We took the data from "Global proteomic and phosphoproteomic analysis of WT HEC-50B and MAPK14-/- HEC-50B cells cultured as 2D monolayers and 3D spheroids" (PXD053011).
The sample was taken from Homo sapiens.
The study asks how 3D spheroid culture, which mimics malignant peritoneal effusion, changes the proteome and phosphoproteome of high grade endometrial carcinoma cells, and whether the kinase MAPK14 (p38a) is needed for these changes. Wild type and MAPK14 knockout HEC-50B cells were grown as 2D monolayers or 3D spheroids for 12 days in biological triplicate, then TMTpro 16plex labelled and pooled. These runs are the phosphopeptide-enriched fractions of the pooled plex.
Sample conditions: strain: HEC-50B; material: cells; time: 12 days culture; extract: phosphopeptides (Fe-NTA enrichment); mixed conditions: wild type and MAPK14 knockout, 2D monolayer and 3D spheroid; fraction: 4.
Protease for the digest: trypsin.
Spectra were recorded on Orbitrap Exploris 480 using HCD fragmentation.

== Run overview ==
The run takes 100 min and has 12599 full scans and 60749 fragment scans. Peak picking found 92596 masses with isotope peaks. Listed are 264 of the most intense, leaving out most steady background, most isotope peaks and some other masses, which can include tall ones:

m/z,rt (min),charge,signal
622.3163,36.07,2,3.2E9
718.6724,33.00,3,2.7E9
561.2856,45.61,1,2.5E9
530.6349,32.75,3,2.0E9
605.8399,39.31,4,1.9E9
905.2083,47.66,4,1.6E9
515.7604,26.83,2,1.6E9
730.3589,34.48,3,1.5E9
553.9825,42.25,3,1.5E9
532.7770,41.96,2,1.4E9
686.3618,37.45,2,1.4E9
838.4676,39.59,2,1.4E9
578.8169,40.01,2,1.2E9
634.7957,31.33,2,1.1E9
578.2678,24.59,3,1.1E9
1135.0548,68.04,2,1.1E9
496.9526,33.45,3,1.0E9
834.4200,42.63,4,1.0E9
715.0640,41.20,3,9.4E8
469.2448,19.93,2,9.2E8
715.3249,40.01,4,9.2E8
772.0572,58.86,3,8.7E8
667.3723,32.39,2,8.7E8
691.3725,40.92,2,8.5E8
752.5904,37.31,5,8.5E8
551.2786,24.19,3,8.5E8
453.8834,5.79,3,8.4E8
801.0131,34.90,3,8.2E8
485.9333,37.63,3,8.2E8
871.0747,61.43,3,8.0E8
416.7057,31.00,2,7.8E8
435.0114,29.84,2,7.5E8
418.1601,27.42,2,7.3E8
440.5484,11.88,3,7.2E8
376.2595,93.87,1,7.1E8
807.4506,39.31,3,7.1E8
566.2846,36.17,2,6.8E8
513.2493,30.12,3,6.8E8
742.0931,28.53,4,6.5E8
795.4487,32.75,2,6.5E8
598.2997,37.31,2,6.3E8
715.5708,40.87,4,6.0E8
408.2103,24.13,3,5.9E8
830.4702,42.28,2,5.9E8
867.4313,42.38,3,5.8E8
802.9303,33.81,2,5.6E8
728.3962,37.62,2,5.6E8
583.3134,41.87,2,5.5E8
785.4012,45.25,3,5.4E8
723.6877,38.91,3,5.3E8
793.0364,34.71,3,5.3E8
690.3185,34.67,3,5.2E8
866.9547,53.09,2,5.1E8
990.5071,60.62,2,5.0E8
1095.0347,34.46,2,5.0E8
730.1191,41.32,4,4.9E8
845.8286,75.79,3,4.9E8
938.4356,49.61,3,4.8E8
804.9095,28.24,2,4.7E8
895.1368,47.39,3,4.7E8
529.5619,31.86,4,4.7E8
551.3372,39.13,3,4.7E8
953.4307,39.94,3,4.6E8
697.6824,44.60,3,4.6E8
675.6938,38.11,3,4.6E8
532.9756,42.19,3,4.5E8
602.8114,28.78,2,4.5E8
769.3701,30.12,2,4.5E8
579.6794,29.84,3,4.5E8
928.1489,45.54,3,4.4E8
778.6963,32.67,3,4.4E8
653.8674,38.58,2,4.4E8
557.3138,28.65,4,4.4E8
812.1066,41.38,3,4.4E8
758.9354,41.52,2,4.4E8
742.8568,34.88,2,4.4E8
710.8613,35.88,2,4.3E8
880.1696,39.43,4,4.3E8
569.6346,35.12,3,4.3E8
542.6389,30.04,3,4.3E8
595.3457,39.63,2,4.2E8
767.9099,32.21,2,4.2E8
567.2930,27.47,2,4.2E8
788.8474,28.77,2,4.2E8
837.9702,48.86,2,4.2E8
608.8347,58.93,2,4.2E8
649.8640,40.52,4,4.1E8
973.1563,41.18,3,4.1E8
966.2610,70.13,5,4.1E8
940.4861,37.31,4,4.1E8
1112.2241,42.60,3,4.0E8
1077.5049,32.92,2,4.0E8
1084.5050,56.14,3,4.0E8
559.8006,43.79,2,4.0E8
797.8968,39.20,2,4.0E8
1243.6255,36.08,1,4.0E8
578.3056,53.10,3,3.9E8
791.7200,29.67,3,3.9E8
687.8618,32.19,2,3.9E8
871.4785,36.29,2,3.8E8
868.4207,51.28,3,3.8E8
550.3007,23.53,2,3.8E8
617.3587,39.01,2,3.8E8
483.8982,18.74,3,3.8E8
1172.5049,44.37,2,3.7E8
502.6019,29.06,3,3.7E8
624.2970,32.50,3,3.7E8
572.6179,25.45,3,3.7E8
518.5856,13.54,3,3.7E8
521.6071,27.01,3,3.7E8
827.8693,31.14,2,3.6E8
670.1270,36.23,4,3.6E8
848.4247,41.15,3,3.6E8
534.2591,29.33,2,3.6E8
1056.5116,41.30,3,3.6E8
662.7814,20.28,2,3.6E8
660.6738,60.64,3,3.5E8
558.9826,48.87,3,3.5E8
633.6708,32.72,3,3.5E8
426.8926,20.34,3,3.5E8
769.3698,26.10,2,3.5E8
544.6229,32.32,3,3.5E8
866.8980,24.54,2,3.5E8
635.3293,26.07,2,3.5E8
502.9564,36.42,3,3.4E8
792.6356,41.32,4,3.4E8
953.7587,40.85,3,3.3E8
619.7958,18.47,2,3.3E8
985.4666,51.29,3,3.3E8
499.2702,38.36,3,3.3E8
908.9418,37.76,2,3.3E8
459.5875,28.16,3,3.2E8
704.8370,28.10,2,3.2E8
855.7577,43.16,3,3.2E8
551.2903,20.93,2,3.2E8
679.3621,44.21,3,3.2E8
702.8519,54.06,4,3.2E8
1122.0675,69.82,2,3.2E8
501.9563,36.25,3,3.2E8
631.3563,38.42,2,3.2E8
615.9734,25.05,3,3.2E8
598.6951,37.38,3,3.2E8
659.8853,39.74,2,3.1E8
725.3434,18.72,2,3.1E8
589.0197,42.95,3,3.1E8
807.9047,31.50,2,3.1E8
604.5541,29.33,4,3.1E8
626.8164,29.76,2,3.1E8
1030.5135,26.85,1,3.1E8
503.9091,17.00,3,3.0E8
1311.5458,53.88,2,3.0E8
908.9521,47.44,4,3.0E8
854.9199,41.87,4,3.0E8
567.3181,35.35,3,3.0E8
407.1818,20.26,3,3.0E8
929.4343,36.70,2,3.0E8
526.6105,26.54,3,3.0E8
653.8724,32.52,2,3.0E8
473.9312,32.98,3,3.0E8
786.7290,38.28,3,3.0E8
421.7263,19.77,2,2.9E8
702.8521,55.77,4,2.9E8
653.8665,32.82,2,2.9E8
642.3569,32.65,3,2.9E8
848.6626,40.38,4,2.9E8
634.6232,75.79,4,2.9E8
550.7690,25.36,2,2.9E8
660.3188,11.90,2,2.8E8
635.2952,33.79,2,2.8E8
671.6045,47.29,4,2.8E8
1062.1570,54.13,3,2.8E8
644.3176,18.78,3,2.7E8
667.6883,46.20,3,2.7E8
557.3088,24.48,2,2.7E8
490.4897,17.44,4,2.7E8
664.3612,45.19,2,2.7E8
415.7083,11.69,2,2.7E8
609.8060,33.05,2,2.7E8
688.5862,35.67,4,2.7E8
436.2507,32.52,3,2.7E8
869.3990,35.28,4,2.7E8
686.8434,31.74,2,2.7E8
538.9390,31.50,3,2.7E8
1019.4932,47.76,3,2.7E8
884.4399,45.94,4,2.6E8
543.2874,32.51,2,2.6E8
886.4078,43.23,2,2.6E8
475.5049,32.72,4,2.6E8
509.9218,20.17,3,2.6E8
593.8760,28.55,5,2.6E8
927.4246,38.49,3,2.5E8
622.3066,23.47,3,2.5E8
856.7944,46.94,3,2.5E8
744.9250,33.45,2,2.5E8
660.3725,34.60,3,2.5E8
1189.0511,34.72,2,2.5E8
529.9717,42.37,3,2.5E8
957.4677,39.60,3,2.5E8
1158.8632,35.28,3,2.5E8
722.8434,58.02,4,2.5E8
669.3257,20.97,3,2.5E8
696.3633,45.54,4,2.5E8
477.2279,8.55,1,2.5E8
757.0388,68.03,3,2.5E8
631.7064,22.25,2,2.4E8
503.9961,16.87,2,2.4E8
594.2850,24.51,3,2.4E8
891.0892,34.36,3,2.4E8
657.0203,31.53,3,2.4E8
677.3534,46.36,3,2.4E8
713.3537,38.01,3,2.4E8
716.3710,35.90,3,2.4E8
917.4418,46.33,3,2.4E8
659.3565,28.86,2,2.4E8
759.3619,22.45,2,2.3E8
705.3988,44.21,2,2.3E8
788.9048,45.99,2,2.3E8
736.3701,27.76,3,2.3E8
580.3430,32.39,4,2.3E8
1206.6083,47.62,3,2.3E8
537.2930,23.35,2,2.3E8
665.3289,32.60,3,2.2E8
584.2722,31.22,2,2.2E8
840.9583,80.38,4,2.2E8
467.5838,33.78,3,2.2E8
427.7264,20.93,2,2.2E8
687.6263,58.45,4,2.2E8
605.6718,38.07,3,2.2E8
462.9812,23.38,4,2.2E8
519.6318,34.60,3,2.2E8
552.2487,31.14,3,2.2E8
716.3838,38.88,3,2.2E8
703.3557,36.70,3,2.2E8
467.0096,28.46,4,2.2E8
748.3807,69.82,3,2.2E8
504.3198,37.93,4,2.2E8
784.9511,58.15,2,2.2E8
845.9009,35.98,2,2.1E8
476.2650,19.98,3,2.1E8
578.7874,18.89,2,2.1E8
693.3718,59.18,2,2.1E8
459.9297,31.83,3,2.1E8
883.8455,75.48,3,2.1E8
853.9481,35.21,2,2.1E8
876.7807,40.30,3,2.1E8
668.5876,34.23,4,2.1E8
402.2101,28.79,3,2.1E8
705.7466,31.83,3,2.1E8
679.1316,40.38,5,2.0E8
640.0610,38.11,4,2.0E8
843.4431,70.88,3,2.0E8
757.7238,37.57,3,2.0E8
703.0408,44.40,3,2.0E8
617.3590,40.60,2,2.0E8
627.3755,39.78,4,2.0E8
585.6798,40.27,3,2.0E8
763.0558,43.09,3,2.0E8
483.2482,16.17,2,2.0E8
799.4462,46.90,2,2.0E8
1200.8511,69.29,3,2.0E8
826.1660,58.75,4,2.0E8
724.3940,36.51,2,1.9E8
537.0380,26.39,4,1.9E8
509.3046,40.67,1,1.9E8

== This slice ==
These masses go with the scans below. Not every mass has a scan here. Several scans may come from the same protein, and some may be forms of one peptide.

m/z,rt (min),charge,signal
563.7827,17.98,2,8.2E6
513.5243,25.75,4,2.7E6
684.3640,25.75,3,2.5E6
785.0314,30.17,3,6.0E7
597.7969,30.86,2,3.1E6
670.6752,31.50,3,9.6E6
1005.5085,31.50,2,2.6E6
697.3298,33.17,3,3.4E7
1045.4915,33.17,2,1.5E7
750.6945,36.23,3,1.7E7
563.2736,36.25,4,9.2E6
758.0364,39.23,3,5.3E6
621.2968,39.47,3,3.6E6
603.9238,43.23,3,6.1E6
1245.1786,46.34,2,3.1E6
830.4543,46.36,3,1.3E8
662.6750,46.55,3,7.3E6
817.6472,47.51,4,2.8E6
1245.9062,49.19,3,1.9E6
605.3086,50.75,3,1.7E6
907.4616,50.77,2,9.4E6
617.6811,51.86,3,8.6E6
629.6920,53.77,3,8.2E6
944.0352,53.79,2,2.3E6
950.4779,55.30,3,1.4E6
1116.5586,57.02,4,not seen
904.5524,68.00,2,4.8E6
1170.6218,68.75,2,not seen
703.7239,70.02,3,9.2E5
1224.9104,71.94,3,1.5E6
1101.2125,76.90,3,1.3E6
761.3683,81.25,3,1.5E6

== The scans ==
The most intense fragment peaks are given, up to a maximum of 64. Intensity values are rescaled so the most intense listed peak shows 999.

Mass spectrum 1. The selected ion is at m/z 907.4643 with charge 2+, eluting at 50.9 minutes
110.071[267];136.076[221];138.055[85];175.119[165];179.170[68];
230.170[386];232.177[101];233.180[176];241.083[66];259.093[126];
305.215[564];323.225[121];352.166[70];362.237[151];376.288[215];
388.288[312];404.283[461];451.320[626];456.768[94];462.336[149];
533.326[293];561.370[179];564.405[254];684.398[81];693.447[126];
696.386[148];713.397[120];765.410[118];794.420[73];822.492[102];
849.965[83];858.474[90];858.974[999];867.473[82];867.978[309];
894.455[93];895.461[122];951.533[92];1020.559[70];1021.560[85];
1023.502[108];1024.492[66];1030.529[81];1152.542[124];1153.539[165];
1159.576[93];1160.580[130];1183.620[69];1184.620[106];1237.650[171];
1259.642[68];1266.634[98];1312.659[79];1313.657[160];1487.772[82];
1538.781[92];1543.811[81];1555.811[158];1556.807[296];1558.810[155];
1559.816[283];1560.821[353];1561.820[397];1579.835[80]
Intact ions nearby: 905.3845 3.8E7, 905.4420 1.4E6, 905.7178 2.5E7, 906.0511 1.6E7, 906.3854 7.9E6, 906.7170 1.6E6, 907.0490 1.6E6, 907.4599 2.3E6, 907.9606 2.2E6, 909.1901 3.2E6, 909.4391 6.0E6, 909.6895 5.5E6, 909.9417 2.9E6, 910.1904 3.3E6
Interpretation: [+304.2071]-VEYS[+79.9663]EEELK[+304.2071] [almost certain, 99%]
Annotation:
ion	m/z
Y immonium	136.076
cleaved tag	305.215
a1	376.288
b1	404.283
y1	451.320
b2	533.326
y2	564.405
y3	693.447
b3	696.386
b4-H3PO4	765.410
y4	822.492
precursor-H3PO4 2+	858.474
b5-H3PO4	894.455
y5	951.533
y6-H3PO4	1020.559
y6-H3PO4 isotope	1021.560
b6-H3PO4	1023.502
b7-H3PO4	1152.542
b7-H3PO4 isotope	1153.539
y7-H3PO4	1183.620
y8-H3PO4	1312.659

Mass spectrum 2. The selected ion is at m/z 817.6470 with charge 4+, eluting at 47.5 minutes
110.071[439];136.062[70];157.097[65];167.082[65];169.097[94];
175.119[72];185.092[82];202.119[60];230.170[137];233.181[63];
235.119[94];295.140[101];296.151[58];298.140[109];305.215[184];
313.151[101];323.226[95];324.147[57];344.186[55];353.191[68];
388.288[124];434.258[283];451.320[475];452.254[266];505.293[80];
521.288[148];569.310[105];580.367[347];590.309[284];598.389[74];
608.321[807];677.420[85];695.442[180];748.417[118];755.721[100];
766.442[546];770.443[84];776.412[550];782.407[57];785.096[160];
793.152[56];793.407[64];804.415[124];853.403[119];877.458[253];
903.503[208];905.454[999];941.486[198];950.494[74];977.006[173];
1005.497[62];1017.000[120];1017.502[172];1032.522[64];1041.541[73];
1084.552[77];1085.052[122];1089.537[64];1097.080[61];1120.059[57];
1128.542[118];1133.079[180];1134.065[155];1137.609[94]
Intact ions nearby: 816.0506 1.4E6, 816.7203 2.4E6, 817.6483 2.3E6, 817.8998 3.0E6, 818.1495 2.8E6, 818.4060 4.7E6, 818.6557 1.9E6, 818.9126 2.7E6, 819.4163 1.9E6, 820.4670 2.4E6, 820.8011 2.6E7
Interpretation: [+304.2071]-ESSPAEPSQAGAYDRLS[+79.9663]PHHWEK[+304.2071] [almost certain, 99%]
Annotation:
ion	m/z
H immonium	110.071
int SP-CO	157.097
int SP-H2O	167.082
int PA	169.097
int SP	185.092
int PH	235.119
int PSQ-H2O	295.140
int HW-CO	296.151
int PAE	298.140
cleaved tag	305.215
int PSQ	313.151
int HW	324.147
b1	434.258
y1	451.320
y4 2+	452.254
b2	521.288
y6 2+	569.310
y2	580.367
b3-H2O	590.309
b3	608.321
a5	748.417
y3	766.442
b5	776.412
precursor-H3PO4 4+	793.152
precursor-H3PO4 4+ isotope	793.407
y11-H3PO4 2+	877.458
y4	903.503
b6	905.454
y13-H3PO4 2+	941.486
y14-H3PO4 2+	977.006
b17-H3PO4 2+	1017.000
b17-H3PO4 2+ isotope	1017.502
y16-H3PO4 2+	1084.552
y16-H3PO4 2+ isotope	1085.052
b8	1089.537
y17-H3PO4 2+	1133.079
b19-H3PO4 2+	1134.065
y6	1137.609

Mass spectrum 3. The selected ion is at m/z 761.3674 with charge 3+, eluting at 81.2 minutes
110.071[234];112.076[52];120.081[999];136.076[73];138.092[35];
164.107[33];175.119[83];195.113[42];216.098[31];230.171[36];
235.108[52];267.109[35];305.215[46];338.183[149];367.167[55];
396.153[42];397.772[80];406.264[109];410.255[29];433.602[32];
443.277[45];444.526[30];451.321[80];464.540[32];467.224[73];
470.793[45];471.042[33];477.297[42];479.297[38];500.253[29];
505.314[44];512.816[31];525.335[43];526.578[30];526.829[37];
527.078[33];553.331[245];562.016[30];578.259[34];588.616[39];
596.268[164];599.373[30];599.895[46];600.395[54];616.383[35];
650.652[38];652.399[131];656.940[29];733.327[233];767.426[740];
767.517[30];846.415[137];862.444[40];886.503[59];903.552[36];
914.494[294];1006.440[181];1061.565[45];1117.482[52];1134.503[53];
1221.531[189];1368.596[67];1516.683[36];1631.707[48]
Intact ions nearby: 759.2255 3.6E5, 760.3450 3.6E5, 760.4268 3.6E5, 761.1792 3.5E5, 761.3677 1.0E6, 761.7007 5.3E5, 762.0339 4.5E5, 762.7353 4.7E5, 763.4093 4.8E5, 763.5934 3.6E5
Interpretation: [+304.2071]-TFVDFFSQC[+57.0215]LHEEYR [almost certain, 99%]
Annotation:
ion	m/z
H immonium	110.071
F immonium	120.081
Y immonium	136.076
y1	175.119
int SQ	216.098
int FS	235.108
int HE	267.109
cleaved tag	305.215
y2	338.183
y5 2+	367.167
int HEE	396.153
b1	406.264
y3	467.224
a2	525.335
b2	553.331
y4-H2O	578.259
y4	596.268
b3	652.399
y5	733.327
b4	767.426
y6	846.415
a5	886.503
b5	914.494
y7	1006.440
b6	1061.565
y8-NH3	1117.482
y8	1134.503
y9	1221.531
y10	1368.596

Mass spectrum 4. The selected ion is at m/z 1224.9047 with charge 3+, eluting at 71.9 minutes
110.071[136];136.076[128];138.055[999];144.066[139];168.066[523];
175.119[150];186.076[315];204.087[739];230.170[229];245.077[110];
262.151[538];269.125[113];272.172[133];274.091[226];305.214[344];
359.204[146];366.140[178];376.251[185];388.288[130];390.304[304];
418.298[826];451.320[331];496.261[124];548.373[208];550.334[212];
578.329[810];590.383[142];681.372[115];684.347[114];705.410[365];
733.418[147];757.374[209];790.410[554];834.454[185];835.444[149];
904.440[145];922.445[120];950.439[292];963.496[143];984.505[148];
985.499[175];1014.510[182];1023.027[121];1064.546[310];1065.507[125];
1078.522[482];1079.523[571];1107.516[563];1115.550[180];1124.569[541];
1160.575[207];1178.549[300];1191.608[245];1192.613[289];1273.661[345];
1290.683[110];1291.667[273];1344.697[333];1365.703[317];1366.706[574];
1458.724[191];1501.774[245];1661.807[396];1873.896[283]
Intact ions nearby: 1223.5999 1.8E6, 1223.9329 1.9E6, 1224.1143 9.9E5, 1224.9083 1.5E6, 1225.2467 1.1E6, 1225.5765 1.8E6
Interpretation: [+304.2071]-ATLDEEDLVDS[+79.9663]LSEGDAYPNGLQVNFHSPR [about even, 45%]; alternatively [+304.2071]-ATLDEEDLVDSLSEGDAY[+79.9663]PNGLQVNFHSPR [less likely, 30%]; alternatively [+304.2071]-ATLDEEDLVDSLS[+79.9663]EGDAYPNGLQVNFHSPR [less likely, 20%]
Positional isomers that this scan does not fully resolve.
Annotation, assuming the first:
ion	m/z
H immonium	110.071
Y immonium	136.076
y1	175.119
y2	272.172
cleaved tag	305.214
y3	359.204
b1	376.251
y4	496.261
b3	590.383
b4	705.410
y6	757.374
b5	834.454
b6	963.496
y8	984.505
b7	1078.522
b7 isotope	1079.523
b8	1191.608
b8 isotope	1192.613
b9	1290.683
y12	1365.703

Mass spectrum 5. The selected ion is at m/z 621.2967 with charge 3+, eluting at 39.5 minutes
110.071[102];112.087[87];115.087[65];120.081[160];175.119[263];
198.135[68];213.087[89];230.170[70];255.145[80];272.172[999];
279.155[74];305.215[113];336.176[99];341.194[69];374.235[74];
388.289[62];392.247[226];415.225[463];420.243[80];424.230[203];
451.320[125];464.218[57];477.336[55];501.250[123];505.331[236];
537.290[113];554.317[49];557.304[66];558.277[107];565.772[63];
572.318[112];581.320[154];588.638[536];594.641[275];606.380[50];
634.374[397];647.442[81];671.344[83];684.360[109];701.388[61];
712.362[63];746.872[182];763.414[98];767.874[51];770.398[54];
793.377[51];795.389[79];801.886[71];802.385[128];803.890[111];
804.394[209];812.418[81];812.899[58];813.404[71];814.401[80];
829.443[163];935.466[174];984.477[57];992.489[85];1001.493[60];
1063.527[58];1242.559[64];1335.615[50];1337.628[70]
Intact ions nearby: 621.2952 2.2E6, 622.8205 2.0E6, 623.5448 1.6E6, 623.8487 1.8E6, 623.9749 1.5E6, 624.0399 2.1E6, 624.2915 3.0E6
Interpretation: [+304.2071]-SIEEGDGAFGRS[+79.9663]PR [almost certain, 99%]
Annotation:
ion	m/z
R-NH3 immonium	112.087
F immonium	120.081
y1	175.119
y2-NH3	255.145
y2	272.172
cleaved tag	305.215
y3-H3PO4	341.194
b1	392.247
y8-H3PO4 2+	415.225
y8 2+	464.218
a2	477.336
y10-H3PO4 2+	501.250
b2	505.331
y5-H3PO4	554.317
y11-H3PO4 2+	565.772
precursor-H3PO4 3+	588.638
a3	606.380
b3	634.374
y6-H3PO4	701.388
b11 2+	712.362
b12-H3PO4 2+	746.872
b4	763.414
y8-H3PO4	829.443
b6	935.466
b7	992.489
y10-H3PO4	1001.493
b8	1063.527

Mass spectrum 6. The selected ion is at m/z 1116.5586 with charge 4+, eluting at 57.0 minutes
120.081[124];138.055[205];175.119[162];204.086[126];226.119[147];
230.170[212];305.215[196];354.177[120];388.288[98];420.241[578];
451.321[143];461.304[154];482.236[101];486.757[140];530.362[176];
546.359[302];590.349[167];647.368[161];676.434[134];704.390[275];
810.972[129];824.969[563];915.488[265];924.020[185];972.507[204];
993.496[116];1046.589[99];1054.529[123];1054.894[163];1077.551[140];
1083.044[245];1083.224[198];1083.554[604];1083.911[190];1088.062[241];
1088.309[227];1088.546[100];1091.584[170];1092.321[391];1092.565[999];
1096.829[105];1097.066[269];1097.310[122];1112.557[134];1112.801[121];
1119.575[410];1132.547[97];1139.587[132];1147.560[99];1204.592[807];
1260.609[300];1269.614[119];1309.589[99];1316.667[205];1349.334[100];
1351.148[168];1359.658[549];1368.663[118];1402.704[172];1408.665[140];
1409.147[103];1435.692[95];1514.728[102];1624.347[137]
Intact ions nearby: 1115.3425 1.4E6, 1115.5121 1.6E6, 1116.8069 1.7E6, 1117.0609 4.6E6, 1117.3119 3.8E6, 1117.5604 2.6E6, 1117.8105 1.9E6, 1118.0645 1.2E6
Interpretation: [+304.2071]-NGLGGPNGFPK[+304.2071]PTPEEGPPELNRQS[+79.9663]PNSSSAAASVASR [about even, 60%]; alternatively something else [about even, 40%]
Annotation:
ion	m/z
F immonium	120.081
y1	175.119
cleaved tag	305.215
y11	993.496
y21-H3PO4 2+	1054.529
y22-H3PO4 2+	1083.044
y28 3+	1083.554
b16-NH3 2+	1092.565
b26 3+	1119.575
y23-H3PO4 2+	1147.560
y13	1204.592
y25-H3PO4 2+	1260.609
y25 2+	1309.589
y27-H3PO4 2+	1359.658
y27 2+	1408.665
y29-H3PO4 2+	1624.347

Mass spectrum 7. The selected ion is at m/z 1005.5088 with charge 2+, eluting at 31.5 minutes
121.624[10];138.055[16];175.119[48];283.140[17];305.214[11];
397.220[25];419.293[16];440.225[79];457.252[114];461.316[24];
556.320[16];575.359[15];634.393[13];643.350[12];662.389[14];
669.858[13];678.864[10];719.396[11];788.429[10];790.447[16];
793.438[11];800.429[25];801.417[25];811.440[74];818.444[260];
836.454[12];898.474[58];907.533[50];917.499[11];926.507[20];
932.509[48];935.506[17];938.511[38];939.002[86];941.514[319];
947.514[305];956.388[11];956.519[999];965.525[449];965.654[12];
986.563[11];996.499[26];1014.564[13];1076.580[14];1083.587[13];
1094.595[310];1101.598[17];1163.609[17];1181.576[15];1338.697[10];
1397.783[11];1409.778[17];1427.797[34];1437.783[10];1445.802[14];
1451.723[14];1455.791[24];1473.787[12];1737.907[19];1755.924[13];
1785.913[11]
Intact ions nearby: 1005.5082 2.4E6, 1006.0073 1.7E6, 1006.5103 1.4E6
Interpretation: [+304.2071]-RNSSS[+79.9663]PVSPASVPGQR [highly likely, 95%]
Annotation:
ion	m/z
y1	175.119
int PGQ	283.140
cleaved tag	305.214
y8-H2O 2+	397.220
y4-NH3	440.225
y4	457.252
b1	461.316
y5	556.320
b2	575.359
a3	634.393
y6	643.350
b3	662.389
b11-H3PO4 2+	678.864
y8-H2O	793.438
y8	811.440
b5-H3PO4	818.444
y9	898.474
precursor-H3PO4 2+	956.519
precursor-H2O 2+	996.499
b7-H3PO4	1014.564
y11-H2O	1076.580
y11	1094.595
b8-H3PO4	1101.598
y12-H3PO4	1163.609
y15-H3PO4	1451.723
b12-H3PO4	1455.791
b15-H3PO4	1737.907

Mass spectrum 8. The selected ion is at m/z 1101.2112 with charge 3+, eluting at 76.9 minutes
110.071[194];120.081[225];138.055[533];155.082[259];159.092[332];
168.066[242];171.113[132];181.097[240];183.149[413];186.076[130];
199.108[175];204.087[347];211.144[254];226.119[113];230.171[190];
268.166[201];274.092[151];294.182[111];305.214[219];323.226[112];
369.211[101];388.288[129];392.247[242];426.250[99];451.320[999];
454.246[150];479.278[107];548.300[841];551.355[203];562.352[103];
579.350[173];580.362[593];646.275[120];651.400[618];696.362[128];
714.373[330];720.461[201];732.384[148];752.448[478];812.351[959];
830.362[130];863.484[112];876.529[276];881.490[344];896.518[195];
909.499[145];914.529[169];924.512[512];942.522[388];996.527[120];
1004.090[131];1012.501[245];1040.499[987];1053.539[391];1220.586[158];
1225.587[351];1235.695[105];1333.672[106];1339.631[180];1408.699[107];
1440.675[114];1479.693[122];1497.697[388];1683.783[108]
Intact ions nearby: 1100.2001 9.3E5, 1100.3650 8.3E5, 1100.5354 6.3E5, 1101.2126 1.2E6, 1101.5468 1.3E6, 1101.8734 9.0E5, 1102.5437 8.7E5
Interpretation: [+304.2071]-SSS[+79.9663]PSPLPTLGPLWGTNGDGDETAEK[+304.2071] [highly likely, 95%]
Annotation:
ion	m/z
int GP	155.082
W immonium	159.092
int LG	171.113
int PT-H2O	181.097
int PL-CO	183.149
int PT	199.108
int PL	211.144
int LGP	268.166
cleaved tag	305.214
int PTLG	369.211
b1	392.247
y1	451.320
int GPLW	454.246
b2	479.278
b3-H3PO4	548.300
y2-H2O	562.352
int PLPTLG	579.350
y2	580.362
b3	646.275
y3	651.400
b5-H3PO4	732.384
y4	752.448
b5-H2O	812.351
b5	830.362
y5-H2O	863.484
y5	881.490
b7-H3PO4	942.522
a7	1012.501
b7	1040.499
y7	1053.539
b9-H2O	1220.586
y9	1225.587
b10-H2O	1333.672
y10	1339.631
b11	1408.699
y11	1440.675
y12-H2O	1479.693
y12	1497.697
y13	1683.783

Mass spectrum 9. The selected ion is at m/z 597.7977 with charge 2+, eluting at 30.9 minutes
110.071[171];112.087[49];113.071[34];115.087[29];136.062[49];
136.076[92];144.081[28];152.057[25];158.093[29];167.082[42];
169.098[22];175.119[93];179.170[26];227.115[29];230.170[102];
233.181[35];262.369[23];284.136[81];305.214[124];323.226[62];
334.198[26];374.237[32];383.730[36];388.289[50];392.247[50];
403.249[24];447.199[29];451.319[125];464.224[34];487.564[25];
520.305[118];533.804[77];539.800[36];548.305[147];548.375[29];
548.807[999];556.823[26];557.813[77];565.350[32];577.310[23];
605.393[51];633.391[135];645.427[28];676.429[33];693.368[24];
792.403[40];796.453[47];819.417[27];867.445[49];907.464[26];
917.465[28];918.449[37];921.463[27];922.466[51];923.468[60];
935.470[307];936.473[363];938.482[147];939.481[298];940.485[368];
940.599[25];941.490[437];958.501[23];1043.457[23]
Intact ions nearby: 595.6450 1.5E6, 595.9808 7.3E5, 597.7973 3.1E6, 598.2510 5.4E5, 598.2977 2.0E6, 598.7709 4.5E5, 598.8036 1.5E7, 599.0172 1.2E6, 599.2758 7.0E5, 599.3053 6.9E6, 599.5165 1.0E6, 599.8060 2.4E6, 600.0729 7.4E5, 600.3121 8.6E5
Interpretation: [+304.2071]-SQIYGS[+79.9663]R [almost certain, 98%]
Annotation:
ion	m/z
R-NH3 immonium	112.087
Y immonium	136.076
y1-NH3	158.093
y1	175.119
cleaved tag	305.214
b1	392.247
y4-H3PO4	464.224
b2	520.305
precursor-H3PO4 2+	548.807
y5-H3PO4	577.310
a3	605.393
b3	633.391
b4	796.453

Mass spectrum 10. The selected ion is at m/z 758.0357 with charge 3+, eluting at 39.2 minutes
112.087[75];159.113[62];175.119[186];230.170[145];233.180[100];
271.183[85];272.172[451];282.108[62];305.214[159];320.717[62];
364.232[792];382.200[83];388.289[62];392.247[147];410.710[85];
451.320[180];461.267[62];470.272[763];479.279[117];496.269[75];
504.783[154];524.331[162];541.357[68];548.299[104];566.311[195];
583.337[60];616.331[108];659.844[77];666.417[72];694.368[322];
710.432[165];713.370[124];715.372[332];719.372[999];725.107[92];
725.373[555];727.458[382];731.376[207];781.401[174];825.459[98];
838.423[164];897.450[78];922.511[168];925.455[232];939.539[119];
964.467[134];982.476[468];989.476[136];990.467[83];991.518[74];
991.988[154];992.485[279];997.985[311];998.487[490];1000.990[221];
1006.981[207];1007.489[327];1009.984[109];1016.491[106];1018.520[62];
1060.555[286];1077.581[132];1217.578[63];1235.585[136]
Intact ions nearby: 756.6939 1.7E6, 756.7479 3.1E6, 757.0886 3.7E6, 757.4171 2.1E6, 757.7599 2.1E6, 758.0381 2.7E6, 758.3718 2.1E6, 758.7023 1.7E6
Interpretation: [+304.2071]-SSSQSGSGPSS[+79.9663]PDSVLRPR [almost certain, 98%]
Annotation:
ion	m/z
R-NH3 immonium	112.087
y1	175.119
y4 2+	271.183
y2	272.172
cleaved tag	305.214
y5 2+	320.717
y6 2+	364.232
b1	392.247
b2-H2O	461.267
y8 2+	470.272
b2	479.279
y9-H3PO4 2+	504.783
y4-NH3	524.331
y4	541.357
b3-H2O	548.299
b3	566.311
b4	694.368
y6-NH3	710.432
precursor-H3PO4 3+	725.373
y6	727.458
b5	781.401
y7-NH3	825.459
b6	838.423
y8-NH3	922.511
b7	925.455
y8	939.539
b8-H2O	964.467
b8	982.476
b11-H3PO4	1235.585

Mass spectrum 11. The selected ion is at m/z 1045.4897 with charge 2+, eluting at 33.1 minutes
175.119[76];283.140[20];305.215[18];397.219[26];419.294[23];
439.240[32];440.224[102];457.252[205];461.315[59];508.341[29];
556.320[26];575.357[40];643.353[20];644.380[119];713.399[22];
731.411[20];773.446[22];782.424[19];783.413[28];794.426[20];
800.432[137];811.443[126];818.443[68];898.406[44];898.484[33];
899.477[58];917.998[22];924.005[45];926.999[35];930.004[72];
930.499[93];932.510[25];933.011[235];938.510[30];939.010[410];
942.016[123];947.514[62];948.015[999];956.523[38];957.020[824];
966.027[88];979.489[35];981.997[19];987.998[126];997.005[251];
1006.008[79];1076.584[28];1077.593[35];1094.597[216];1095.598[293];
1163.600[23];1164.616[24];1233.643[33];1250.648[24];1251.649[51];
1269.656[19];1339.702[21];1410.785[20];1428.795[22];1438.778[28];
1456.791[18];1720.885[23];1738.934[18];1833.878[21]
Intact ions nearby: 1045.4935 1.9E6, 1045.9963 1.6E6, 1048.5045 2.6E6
Against scan 7, the neutral mass is about 79.96 Da heavier. Shared peaks include that scan's b1, b2, y1, y4, y5, y6, y8 and y11.
Interpretation: [+304.2071]-RNS[+79.9663]SS[+79.9663]PVSPASVPGQR [more likely than not, 80%]; alternatively [+304.2071]-RNS[+79.9663]SSPVS[+79.9663]PASVPGQR [less likely, 15%]
Positional isomers that this scan does not fully resolve.
Annotation, assuming the first:
ion	m/z
y1	175.119
int PGQ	283.140
cleaved tag	305.215
y8-H2O 2+	397.219
y4-H2O	439.240
y4-NH3	440.224
y4	457.252
b1	461.315
y5	556.320
b2	575.357
y6	643.353
b3-H3PO4	644.380
b4-H3PO4	731.411
y8	811.443
b5-H3PO4	898.406
y11-H2O	1076.584
y11-H2O isotope	1077.593
y11	1094.597
y11 isotope	1095.598
y13-H3PO4	1250.648

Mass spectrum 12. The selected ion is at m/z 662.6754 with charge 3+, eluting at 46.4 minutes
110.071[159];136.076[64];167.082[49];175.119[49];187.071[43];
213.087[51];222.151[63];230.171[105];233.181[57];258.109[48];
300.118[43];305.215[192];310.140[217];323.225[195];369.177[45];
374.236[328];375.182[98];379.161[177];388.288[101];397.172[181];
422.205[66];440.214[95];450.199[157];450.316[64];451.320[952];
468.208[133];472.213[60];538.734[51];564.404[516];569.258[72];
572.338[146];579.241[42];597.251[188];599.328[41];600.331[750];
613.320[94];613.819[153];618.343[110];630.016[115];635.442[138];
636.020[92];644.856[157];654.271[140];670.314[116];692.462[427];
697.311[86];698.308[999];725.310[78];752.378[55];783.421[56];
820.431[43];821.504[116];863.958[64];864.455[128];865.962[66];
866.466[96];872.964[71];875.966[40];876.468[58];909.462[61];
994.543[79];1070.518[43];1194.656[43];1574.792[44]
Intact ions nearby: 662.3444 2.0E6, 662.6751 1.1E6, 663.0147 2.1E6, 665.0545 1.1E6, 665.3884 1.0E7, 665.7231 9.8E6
Interpretation: [+304.2071]-S[+79.9663]PEPPDSAEGALK[+304.2071] [almost certain, 99%]
Annotation:
ion	m/z
int EG	187.071
int PD	213.087
int AEG	258.109
int PDS	300.118
cleaved tag	305.215
int PPD	310.140
int PPDS	397.172
y1	451.320
int PPDSA	468.208
b1	472.213
y2	564.404
int PPDSAE	597.251
b3-H3PO4	600.331
precursor-H3PO4 3+	630.016
y3	635.442
y10 2+	644.856
a3	670.314
y4	692.462
b3	698.308
y5	821.504
b6-H3PO4	909.462

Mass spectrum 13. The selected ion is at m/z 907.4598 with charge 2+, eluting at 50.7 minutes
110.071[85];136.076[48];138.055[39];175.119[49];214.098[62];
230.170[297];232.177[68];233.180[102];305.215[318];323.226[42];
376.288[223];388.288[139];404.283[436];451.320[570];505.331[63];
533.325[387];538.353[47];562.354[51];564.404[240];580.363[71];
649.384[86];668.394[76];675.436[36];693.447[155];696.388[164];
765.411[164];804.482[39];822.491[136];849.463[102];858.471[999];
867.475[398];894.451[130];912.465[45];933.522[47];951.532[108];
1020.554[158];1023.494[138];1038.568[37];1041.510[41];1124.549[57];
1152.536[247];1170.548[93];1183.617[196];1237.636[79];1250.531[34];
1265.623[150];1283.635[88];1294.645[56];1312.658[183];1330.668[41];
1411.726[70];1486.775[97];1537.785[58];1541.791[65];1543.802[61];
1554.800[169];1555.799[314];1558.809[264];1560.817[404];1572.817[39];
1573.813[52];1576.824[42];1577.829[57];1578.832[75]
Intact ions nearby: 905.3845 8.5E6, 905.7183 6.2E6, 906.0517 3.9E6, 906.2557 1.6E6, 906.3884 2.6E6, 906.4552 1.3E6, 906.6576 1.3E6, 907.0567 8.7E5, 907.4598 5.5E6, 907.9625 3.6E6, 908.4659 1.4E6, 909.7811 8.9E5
Same precursor as scan 1 and at about the same time. Recurring here: scan 1's b1, b2, b3, y1, y2, y3, y4 and y5.
Interpretation: [+304.2071]-VEYS[+79.9663]EEELK[+304.2071] [almost certain, 99%]
Annotation:
ion	m/z
Y immonium	136.076
cleaved tag	305.215
a1	376.288
b1	404.283
y1	451.320
a2	505.331
b2	533.325
y2	564.404
a3	668.394
y3-H2O	675.436
y3	693.447
b3	696.388
b4-H3PO4	765.411
y4-H2O	804.482
y4	822.491
precursor-H3PO4 2+	858.471
b5-H3PO4	894.451
y5-H2O	933.522
y5	951.532
y6-H3PO4	1020.554
b6-H3PO4	1023.494
b7-H3PO4	1152.536
y7-H3PO4	1183.617
b8-H3PO4	1265.623
y8-H3PO4	1312.658

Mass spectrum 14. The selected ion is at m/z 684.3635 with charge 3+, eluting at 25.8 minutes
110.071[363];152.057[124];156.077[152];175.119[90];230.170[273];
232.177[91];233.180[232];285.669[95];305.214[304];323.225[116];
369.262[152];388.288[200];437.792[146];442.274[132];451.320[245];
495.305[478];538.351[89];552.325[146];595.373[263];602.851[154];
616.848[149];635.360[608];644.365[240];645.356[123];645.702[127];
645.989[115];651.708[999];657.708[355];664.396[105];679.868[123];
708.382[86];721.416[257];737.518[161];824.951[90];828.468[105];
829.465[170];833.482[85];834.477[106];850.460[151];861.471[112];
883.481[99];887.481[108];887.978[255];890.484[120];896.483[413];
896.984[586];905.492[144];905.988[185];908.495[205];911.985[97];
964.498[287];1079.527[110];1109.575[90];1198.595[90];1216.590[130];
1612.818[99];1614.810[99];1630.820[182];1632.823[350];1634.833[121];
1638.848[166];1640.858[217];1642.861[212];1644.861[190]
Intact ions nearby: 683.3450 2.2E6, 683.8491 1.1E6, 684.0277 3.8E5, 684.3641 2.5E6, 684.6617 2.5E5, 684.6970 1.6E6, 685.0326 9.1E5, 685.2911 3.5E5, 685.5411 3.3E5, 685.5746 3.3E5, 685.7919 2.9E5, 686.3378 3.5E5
Interpretation: [+304.2071]-K[+304.2071]HDNEGS[+79.9663]GSK[+304.2071] [almost certain, 99%]
Annotation:
ion	m/z
H immonium	110.071
cleaved tag	305.214
b1 2+	369.262
b2 2+	437.792
y1	451.320
b3 2+	495.305
y2	538.351
b4 2+	552.325
y3	595.373
b5 2+	616.848
b6 2+	645.356
precursor-H3PO4 3+	651.708
y4-H3PO4	664.396
b7-H3PO4 2+	679.868
b8-H3PO4 2+	708.382
y5-H3PO4	721.416
b1	737.518
y6-H3PO4	850.460
y7-H3PO4	964.498
y8-H3PO4	1079.527
y9-H3PO4	1216.590

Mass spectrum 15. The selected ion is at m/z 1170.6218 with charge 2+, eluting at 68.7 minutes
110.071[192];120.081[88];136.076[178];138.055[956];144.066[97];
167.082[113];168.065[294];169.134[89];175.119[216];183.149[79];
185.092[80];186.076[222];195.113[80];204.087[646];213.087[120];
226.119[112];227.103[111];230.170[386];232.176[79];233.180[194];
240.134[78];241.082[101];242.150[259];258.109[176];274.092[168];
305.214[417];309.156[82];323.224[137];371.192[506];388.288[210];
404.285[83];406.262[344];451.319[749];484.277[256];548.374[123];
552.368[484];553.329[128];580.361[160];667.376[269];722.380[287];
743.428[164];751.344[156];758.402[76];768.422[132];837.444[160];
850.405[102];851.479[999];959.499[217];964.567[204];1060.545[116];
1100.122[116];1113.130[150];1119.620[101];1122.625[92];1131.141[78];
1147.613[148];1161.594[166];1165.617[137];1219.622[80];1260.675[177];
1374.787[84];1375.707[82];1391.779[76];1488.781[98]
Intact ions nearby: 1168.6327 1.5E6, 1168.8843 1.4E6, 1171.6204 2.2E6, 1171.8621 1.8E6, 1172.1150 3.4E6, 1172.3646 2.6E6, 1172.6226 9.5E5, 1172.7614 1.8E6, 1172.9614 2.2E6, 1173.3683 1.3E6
Interpretation: [+304.2071]-TFNTS[+79.9663]TGGLLLPSDTK[+304.2071] [more likely than not, 80%]; alternatively [+304.2071]-TFNTST[+79.9663]GGLLLPSDTK[+304.2071] [less likely, 15%]
Positional isomers that this scan does not fully resolve.
Annotation, assuming the first:
ion	m/z
F immonium	120.081
cleaved tag	305.214
b1	406.262
y1	451.319
y2	552.368
b2	553.329
b3	667.376
b4	768.422
y13 2+	837.444
y5	851.479
y6	964.567
b9-H3PO4	1165.617
b11-H3PO4	1391.779

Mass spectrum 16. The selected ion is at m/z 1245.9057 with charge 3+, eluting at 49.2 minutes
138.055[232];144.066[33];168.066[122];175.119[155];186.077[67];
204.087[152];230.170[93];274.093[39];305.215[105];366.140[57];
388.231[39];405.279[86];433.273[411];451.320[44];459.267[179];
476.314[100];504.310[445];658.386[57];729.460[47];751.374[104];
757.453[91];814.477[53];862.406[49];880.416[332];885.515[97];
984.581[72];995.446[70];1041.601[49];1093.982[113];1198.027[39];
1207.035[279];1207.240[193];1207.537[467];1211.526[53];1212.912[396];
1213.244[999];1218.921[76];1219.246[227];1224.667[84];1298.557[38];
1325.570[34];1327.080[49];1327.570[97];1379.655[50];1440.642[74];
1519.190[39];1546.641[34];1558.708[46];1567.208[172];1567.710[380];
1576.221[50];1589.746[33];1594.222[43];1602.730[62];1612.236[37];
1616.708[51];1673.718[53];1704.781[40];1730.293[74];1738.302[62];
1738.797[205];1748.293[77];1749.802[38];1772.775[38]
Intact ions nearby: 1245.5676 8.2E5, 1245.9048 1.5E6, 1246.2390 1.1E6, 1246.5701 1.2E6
Interpretation: [+304.2071]-QAPGVGAVGGGS[+79.9663]PEREEVGAGYNSEDEYEAAAAR isolated at M+1 [almost certain, 99%]
Annotation:
ion	m/z
y1	175.119
cleaved tag	305.215
y4	388.231
a1	405.279
b1	433.273
y5	459.267
a2	476.314
b2	504.310
b4	658.386
a5	729.460
y7	751.374
b5	757.453
b6	814.477
y8-H2O	862.406
y8	880.416
b7	885.515
b8	984.581
y9	995.446
b9	1041.601
y20 2+	1093.982
y22-H2O 2+	1198.027
y22 2+	1207.035
y22 2+ isotope	1207.537
y11	1211.526
precursor-H3PO4 3+	1212.912
precursor-H3PO4 3+ isotope	1213.244
b12-H3PO4	1224.667
y25-H3PO4 2+	1298.557
y12	1325.570
y26-H3PO4 2+	1327.080
y26-H3PO4 2+ isotope	1327.570
y29-H3PO4 2+	1440.642
y32-H3PO4 2+	1567.208
y32-H3PO4 2+ isotope	1567.710
b29-H3PO4 2+	1589.746
y33-H3PO4 2+	1602.730
y16	1673.718
y17	1772.775

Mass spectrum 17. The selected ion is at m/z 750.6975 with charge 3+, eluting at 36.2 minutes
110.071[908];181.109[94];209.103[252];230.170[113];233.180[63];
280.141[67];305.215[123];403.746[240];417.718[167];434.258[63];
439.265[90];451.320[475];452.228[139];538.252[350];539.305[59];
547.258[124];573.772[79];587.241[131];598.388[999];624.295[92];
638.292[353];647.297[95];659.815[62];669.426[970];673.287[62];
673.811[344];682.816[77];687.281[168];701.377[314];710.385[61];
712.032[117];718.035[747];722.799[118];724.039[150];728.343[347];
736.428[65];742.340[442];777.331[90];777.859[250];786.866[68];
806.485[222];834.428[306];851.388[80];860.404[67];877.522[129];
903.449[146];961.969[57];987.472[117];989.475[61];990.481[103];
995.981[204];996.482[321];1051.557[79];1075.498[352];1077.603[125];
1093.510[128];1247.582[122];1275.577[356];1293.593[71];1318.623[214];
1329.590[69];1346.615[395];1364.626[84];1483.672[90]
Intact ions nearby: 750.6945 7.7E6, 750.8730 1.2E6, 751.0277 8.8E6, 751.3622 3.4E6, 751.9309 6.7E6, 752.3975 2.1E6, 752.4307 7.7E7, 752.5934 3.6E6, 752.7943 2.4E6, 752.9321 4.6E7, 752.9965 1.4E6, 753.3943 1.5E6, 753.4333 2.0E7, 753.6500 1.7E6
Interpretation: [+304.2071]-EREDS[+79.9663]GDAEAHAFK[+304.2071] [almost certain, 99%]
Annotation:
ion	m/z
H immonium	110.071
int AH-CO	181.109
int AH	209.103
int AHA	280.141
cleaved tag	305.215
y4 2+	403.746
b4 2+	417.718
b1	434.258
y5 2+	439.265
y1	451.320
b5-H3PO4 2+	452.228
b7-H3PO4 2+	538.252
y7 2+	539.305
b8-H3PO4 2+	573.772
b7 2+	587.241
y2	598.388
b9-H3PO4 2+	638.292
y3	669.426
b10-H3PO4 2+	673.811
b9 2+	687.281
precursor-H3PO4 3+	718.035
b10 2+	722.799
b11-H3PO4 2+	742.340
b12-H3PO4 2+	777.859
y4	806.485
b4	834.428
b13-H3PO4 2+	851.388
y5	877.522
b5-H3PO4	903.449
b7-H3PO4	1075.498
y7	1077.603
b9-H3PO4	1275.577
b10-H3PO4	1346.615
b11-H3PO4	1483.672

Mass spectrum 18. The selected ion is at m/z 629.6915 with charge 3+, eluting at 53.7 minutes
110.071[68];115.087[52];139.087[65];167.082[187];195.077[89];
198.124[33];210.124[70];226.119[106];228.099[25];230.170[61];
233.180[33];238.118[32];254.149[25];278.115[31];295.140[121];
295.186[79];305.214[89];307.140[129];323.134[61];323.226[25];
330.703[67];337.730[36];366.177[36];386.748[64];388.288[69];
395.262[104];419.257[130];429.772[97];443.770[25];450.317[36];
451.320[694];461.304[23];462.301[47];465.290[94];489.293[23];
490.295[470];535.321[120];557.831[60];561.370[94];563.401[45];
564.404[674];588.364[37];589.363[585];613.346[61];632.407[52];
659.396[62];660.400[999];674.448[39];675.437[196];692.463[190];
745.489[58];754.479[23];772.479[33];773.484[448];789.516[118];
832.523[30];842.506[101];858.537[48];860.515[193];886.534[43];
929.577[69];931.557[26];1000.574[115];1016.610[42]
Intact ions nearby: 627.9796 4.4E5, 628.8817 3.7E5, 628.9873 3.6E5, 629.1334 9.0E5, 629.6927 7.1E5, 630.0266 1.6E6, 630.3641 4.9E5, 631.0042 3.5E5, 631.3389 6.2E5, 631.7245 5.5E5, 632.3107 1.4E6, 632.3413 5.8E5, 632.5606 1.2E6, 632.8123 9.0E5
Interpretation: [+304.2071]-NAVALSAS[+79.9663]PQLK[+304.2071] [almost certain, 99%]
Annotation:
ion	m/z
int PQ-CO	198.124
int PQ	226.119
cleaved tag	305.214
y4-NH3 2+	386.748
y4 2+	395.262
b1	419.257
y5-H3PO4 2+	429.772
y1	451.320
a2	462.301
y6-H3PO4 2+	465.290
b2	490.295
a3	561.370
y2	564.404
b3	589.363
a4	632.407
b4	660.400
y3-H2O	674.448
y3-NH3	675.437
y3	692.463
a5	745.489
b5	773.484
y4	789.516
a6	832.523
b6-H2O	842.506
y5-H3PO4	858.537
b6	860.515
y6-H3PO4	929.577
b7	931.557
b8-H3PO4	1000.574
y7-H3PO4	1016.610

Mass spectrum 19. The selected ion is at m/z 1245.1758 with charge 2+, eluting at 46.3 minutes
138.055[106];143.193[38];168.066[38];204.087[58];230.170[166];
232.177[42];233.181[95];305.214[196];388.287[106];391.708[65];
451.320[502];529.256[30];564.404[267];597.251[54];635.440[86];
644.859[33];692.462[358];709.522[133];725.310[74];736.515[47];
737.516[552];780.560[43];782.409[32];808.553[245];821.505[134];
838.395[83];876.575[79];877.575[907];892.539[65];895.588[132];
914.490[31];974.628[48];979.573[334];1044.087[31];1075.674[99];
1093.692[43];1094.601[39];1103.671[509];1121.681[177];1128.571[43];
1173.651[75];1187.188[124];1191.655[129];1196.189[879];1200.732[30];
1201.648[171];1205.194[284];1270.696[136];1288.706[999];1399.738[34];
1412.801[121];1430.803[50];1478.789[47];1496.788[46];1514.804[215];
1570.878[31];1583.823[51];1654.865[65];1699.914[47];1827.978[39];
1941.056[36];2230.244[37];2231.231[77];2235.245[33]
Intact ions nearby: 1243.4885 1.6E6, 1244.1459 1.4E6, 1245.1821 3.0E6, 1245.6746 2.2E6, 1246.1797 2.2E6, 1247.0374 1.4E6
Relative to scan 12, this peptide measures about 503.33 Da heavier. Shared peaks include that scan's y1, y2, y3, y4, y5 and y10 2+. Shifted by that mass: that scan's b3 to 1201.648 (b5 here).
Interpretation: [+304.2071]-K[+304.2071]AS[+79.9663]PEPPDSAEGALK[+304.2071] [almost certain, 99%]
Annotation:
ion	m/z
cleaved tag	305.214
y1	451.320
y2	564.404
int PPDSAE	597.251
y3	635.440
y10 2+	644.859
y4	692.462
a1	709.522
b1	737.516
a2	780.560
b2	808.553
y5	821.505
b3-H3PO4	877.575
y6	892.539
b13-H3PO4 2+	914.490
b4-H3PO4	974.628
y7	979.573
y8	1094.601
b5-H3PO4	1103.671
y9-H2O	1173.651
y9	1191.655
precursor-H3PO4 2+	1196.189
b6-H3PO4	1200.732
b5	1201.648
y10-H2O	1270.696
y10	1288.706
y11-H2O	1399.738
b8-H3PO4	1412.801
y12-H2O	1496.788
y12	1514.804
b10-H3PO4	1570.878
y13-H3PO4	1583.823
y14-H3PO4	1654.865
b11-H3PO4	1699.914
b13-H3PO4	1827.978
b14-H3PO4	1941.056

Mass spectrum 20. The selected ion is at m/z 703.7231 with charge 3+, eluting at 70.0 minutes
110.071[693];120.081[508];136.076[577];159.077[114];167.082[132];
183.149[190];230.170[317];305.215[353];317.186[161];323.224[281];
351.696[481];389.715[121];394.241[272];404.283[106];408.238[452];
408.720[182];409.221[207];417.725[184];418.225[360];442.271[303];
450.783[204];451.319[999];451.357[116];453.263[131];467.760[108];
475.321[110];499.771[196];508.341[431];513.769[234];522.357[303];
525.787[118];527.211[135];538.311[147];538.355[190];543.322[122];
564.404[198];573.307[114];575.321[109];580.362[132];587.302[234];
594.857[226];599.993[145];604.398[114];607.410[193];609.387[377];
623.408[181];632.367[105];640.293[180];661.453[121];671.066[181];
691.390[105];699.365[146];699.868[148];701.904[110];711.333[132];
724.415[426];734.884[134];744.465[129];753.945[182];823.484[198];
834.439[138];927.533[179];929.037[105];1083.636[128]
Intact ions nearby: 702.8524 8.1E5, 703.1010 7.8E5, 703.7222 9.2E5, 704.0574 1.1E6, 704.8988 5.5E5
Interpretation: [+304.2071]-GRDS[+79.9663]LIFLVDASK[+304.2071] [almost certain, 99%]
Annotation:
ion	m/z
F immonium	120.081
cleaved tag	305.215
b3 2+	317.186
b4-H3PO4 2+	351.696
b5-H3PO4 2+	408.238
y1	451.319
b6 2+	513.769
b7-H3PO4 2+	538.311
y2	538.355
b7 2+	587.302
b8-H3PO4 2+	594.857
y3	609.387
precursor-H3PO4 3+	671.066
b10-H3PO4 2+	701.904
y4	724.415
y5	823.484
y7	1083.636

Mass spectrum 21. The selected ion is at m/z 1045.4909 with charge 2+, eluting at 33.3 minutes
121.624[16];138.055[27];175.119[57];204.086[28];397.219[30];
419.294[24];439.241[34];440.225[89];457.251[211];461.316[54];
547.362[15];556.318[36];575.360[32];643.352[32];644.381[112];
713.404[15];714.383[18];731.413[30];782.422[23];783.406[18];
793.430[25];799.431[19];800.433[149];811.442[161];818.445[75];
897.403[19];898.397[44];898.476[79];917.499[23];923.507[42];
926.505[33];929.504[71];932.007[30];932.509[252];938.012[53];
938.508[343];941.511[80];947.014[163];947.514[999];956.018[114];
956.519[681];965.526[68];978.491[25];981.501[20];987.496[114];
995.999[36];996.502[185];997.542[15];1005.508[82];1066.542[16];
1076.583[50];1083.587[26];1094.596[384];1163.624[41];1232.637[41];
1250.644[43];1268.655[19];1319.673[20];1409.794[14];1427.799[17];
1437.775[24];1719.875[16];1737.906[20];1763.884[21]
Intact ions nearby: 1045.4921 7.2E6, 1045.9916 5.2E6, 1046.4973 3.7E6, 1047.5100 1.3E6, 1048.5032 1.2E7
Compared with scan 7, the neutral mass is about 79.96 Da heavier. Shared peaks include that scan's b2, y1, y4, y5, y6, y8, y9 and y11.
Interpretation: [+304.2071]-RNS[+79.9663]SS[+79.9663]PVSPASVPGQR [highly likely, 95%]
Annotation:
ion	m/z
y1	175.119
y8-H2O 2+	397.219
y4-H2O	439.241
y4-NH3	440.225
y4	457.251
b1	461.316
a2	547.362
y5	556.318
b2	575.360
y6	643.352
b3-H3PO4	644.381
y7	714.383
b4-H3PO4	731.413
y8-H2O	793.430
y8	811.442
y9	898.476
precursor-H3PO4 2+	996.502
y10	997.542
y11-H2O	1076.583
y11	1094.596
y12-H3PO4	1163.624
y13-H3PO4	1250.644

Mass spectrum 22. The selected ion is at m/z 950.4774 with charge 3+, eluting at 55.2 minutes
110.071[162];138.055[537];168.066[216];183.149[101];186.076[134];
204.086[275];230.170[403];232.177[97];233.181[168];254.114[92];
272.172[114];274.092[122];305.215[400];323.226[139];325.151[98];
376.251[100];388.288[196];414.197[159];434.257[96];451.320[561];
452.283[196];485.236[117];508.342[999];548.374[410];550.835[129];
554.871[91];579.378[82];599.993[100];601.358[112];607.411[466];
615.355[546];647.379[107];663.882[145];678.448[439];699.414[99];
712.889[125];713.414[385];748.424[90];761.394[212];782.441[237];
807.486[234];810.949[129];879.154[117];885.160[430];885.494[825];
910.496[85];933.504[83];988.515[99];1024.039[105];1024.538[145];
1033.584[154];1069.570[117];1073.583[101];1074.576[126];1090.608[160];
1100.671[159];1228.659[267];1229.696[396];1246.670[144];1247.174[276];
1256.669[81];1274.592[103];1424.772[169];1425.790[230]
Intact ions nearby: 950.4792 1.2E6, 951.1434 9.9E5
Interpretation: [+304.2071]-FSK[+304.2071]EEPVS[+79.9663]S[+79.9663]GPEEAVGK[+304.2071] [almost certain, 99%]
Annotation:
ion	m/z
cleaved tag	305.215
y1	451.320
b1	452.283
y2	508.342
b4 2+	550.835
y3	607.411
b5 2+	615.355
b6 2+	663.882
y4	678.448
b7 2+	713.414
y5	807.486
y7	1033.584
y8-NH3	1073.583
y8	1090.608
b5	1229.696

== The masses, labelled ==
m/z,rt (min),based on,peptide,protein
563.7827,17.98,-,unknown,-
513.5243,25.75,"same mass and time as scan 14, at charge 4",[+304.2071]-K[+304.2071]HDNEGS[+79.9663]GSK[+304.2071],XRCC6
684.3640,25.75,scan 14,[+304.2071]-K[+304.2071]HDNEGS[+79.9663]GSK[+304.2071],XRCC6
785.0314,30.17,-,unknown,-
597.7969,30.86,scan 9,[+304.2071]-SQIYGS[+79.9663]R,XRCC6
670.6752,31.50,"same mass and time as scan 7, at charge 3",[+304.2071]-RNSSS[+79.9663]PVSPASVPGQR,IRF2BPL
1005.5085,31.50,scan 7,[+304.2071]-RNSSS[+79.9663]PVSPASVPGQR,IRF2BPL
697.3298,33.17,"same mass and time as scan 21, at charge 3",[+304.2071]-RNS[+79.9663]SS[+79.9663]PVSPASVPGQR,IRF2BPL
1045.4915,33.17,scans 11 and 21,[+304.2071]-RNS[+79.9663]SS[+79.9663]PVSPASVPGQR,IRF2BPL
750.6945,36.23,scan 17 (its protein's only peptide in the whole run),[+304.2071]-EREDS[+79.9663]GDAEAHAFK[+304.2071],BRD7 (rests on one peptide)
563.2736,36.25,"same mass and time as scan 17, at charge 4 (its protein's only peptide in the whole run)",[+304.2071]-EREDS[+79.9663]GDAEAHAFK[+304.2071],BRD7 (rests on one peptide)
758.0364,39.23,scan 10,[+304.2071]-SSSQSGSGPSS[+79.9663]PDSVLRPR,LRCH4
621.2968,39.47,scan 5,[+304.2071]-SIEEGDGAFGRS[+79.9663]PR,GIGYF1
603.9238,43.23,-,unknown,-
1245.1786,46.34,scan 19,[+304.2071]-K[+304.2071]AS[+79.9663]PEPPDSAEGALK[+304.2071],IRF2BPL
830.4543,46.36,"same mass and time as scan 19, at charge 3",[+304.2071]-K[+304.2071]AS[+79.9663]PEPPDSAEGALK[+304.2071],IRF2BPL
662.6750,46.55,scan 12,[+304.2071]-S[+79.9663]PEPPDSAEGALK[+304.2071],IRF2BPL
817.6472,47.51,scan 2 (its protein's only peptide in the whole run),[+304.2071]-ESSPAEPSQAGAYDRLS[+79.9663]PHHWEK[+304.2071],ZNF174 (rests on one peptide)
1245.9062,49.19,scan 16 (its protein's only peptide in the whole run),[+304.2071]-QAPGVGAVGGGS[+79.9663]PEREEVGAGYNSEDEYEAAAAR isolated at M+1,OTUD5 (rests on one peptide)
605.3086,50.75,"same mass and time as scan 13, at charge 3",[+304.2071]-VEYS[+79.9663]EEELK[+304.2071],XRCC6
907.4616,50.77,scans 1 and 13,[+304.2071]-VEYS[+79.9663]EEELK[+304.2071],XRCC6
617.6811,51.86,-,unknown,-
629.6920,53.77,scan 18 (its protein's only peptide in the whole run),[+304.2071]-NAVALSAS[+79.9663]PQLK[+304.2071],TOPBP1 (rests on one peptide)
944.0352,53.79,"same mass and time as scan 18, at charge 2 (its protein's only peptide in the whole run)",[+304.2071]-NAVALSAS[+79.9663]PQLK[+304.2071],TOPBP1 (rests on one peptide)
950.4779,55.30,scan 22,[+304.2071]-FSK[+304.2071]EEPVS[+79.9663]S[+79.9663]GPEEAVGK[+304.2071],NOP56
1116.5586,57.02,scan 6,[+304.2071]-NGLGGPNGFPK[+304.2071]PTPEEGPPELNRQS[+79.9663]PNSSSAAASVASR (uncertain),"IRF2BPL, if the peptide is right"
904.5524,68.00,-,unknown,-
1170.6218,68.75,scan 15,[+304.2071]-TFNTS[+79.9663]TGGLLLPSDTK[+304.2071] (site uncertain),XRCC6
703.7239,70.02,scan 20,[+304.2071]-GRDS[+79.9663]LIFLVDASK[+304.2071],XRCC6
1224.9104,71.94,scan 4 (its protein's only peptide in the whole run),[+304.2071]-ATLDEEDLVDS[+79.9663]LSEGDAYPNGLQVNFHSPR (site uncertain),ECE1 (rests on one peptide)
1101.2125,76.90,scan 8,[+304.2071]-SSS[+79.9663]PSPLPTLGPLWGTNGDGDETAEK[+304.2071],GIGYF1
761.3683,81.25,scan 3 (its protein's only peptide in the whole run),[+304.2071]-TFVDFFSQC[+57.0215]LHEEYR,HSD17B12 (rests on one peptide)

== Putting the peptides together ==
- Scans 1, 9, 13, 14, 15 and 20: 5 peptides of X-ray repair cross-complementing protein 6 (XRCC6, P12956). These scans cover residues 34-46, 302-317, 319-325, 544-553 and 557-565 of its 609 residues.
- Scans 5 and 8: 2 peptides of GRB10-interacting GYF protein 1 (GIGYF1, O75420). These scans cover residues 137-150 and 366-391 of its 1035 residues.
- Scans 7, 11, 12, 19 and 21: 3 peptides of Probable E3 ubiquitin-protein ligase IRF2BPL (IRF2BPL, Q9H1B7). These scans cover residues 545-559 and 655-670 of its 796 residues. Scan 6 may belong here too.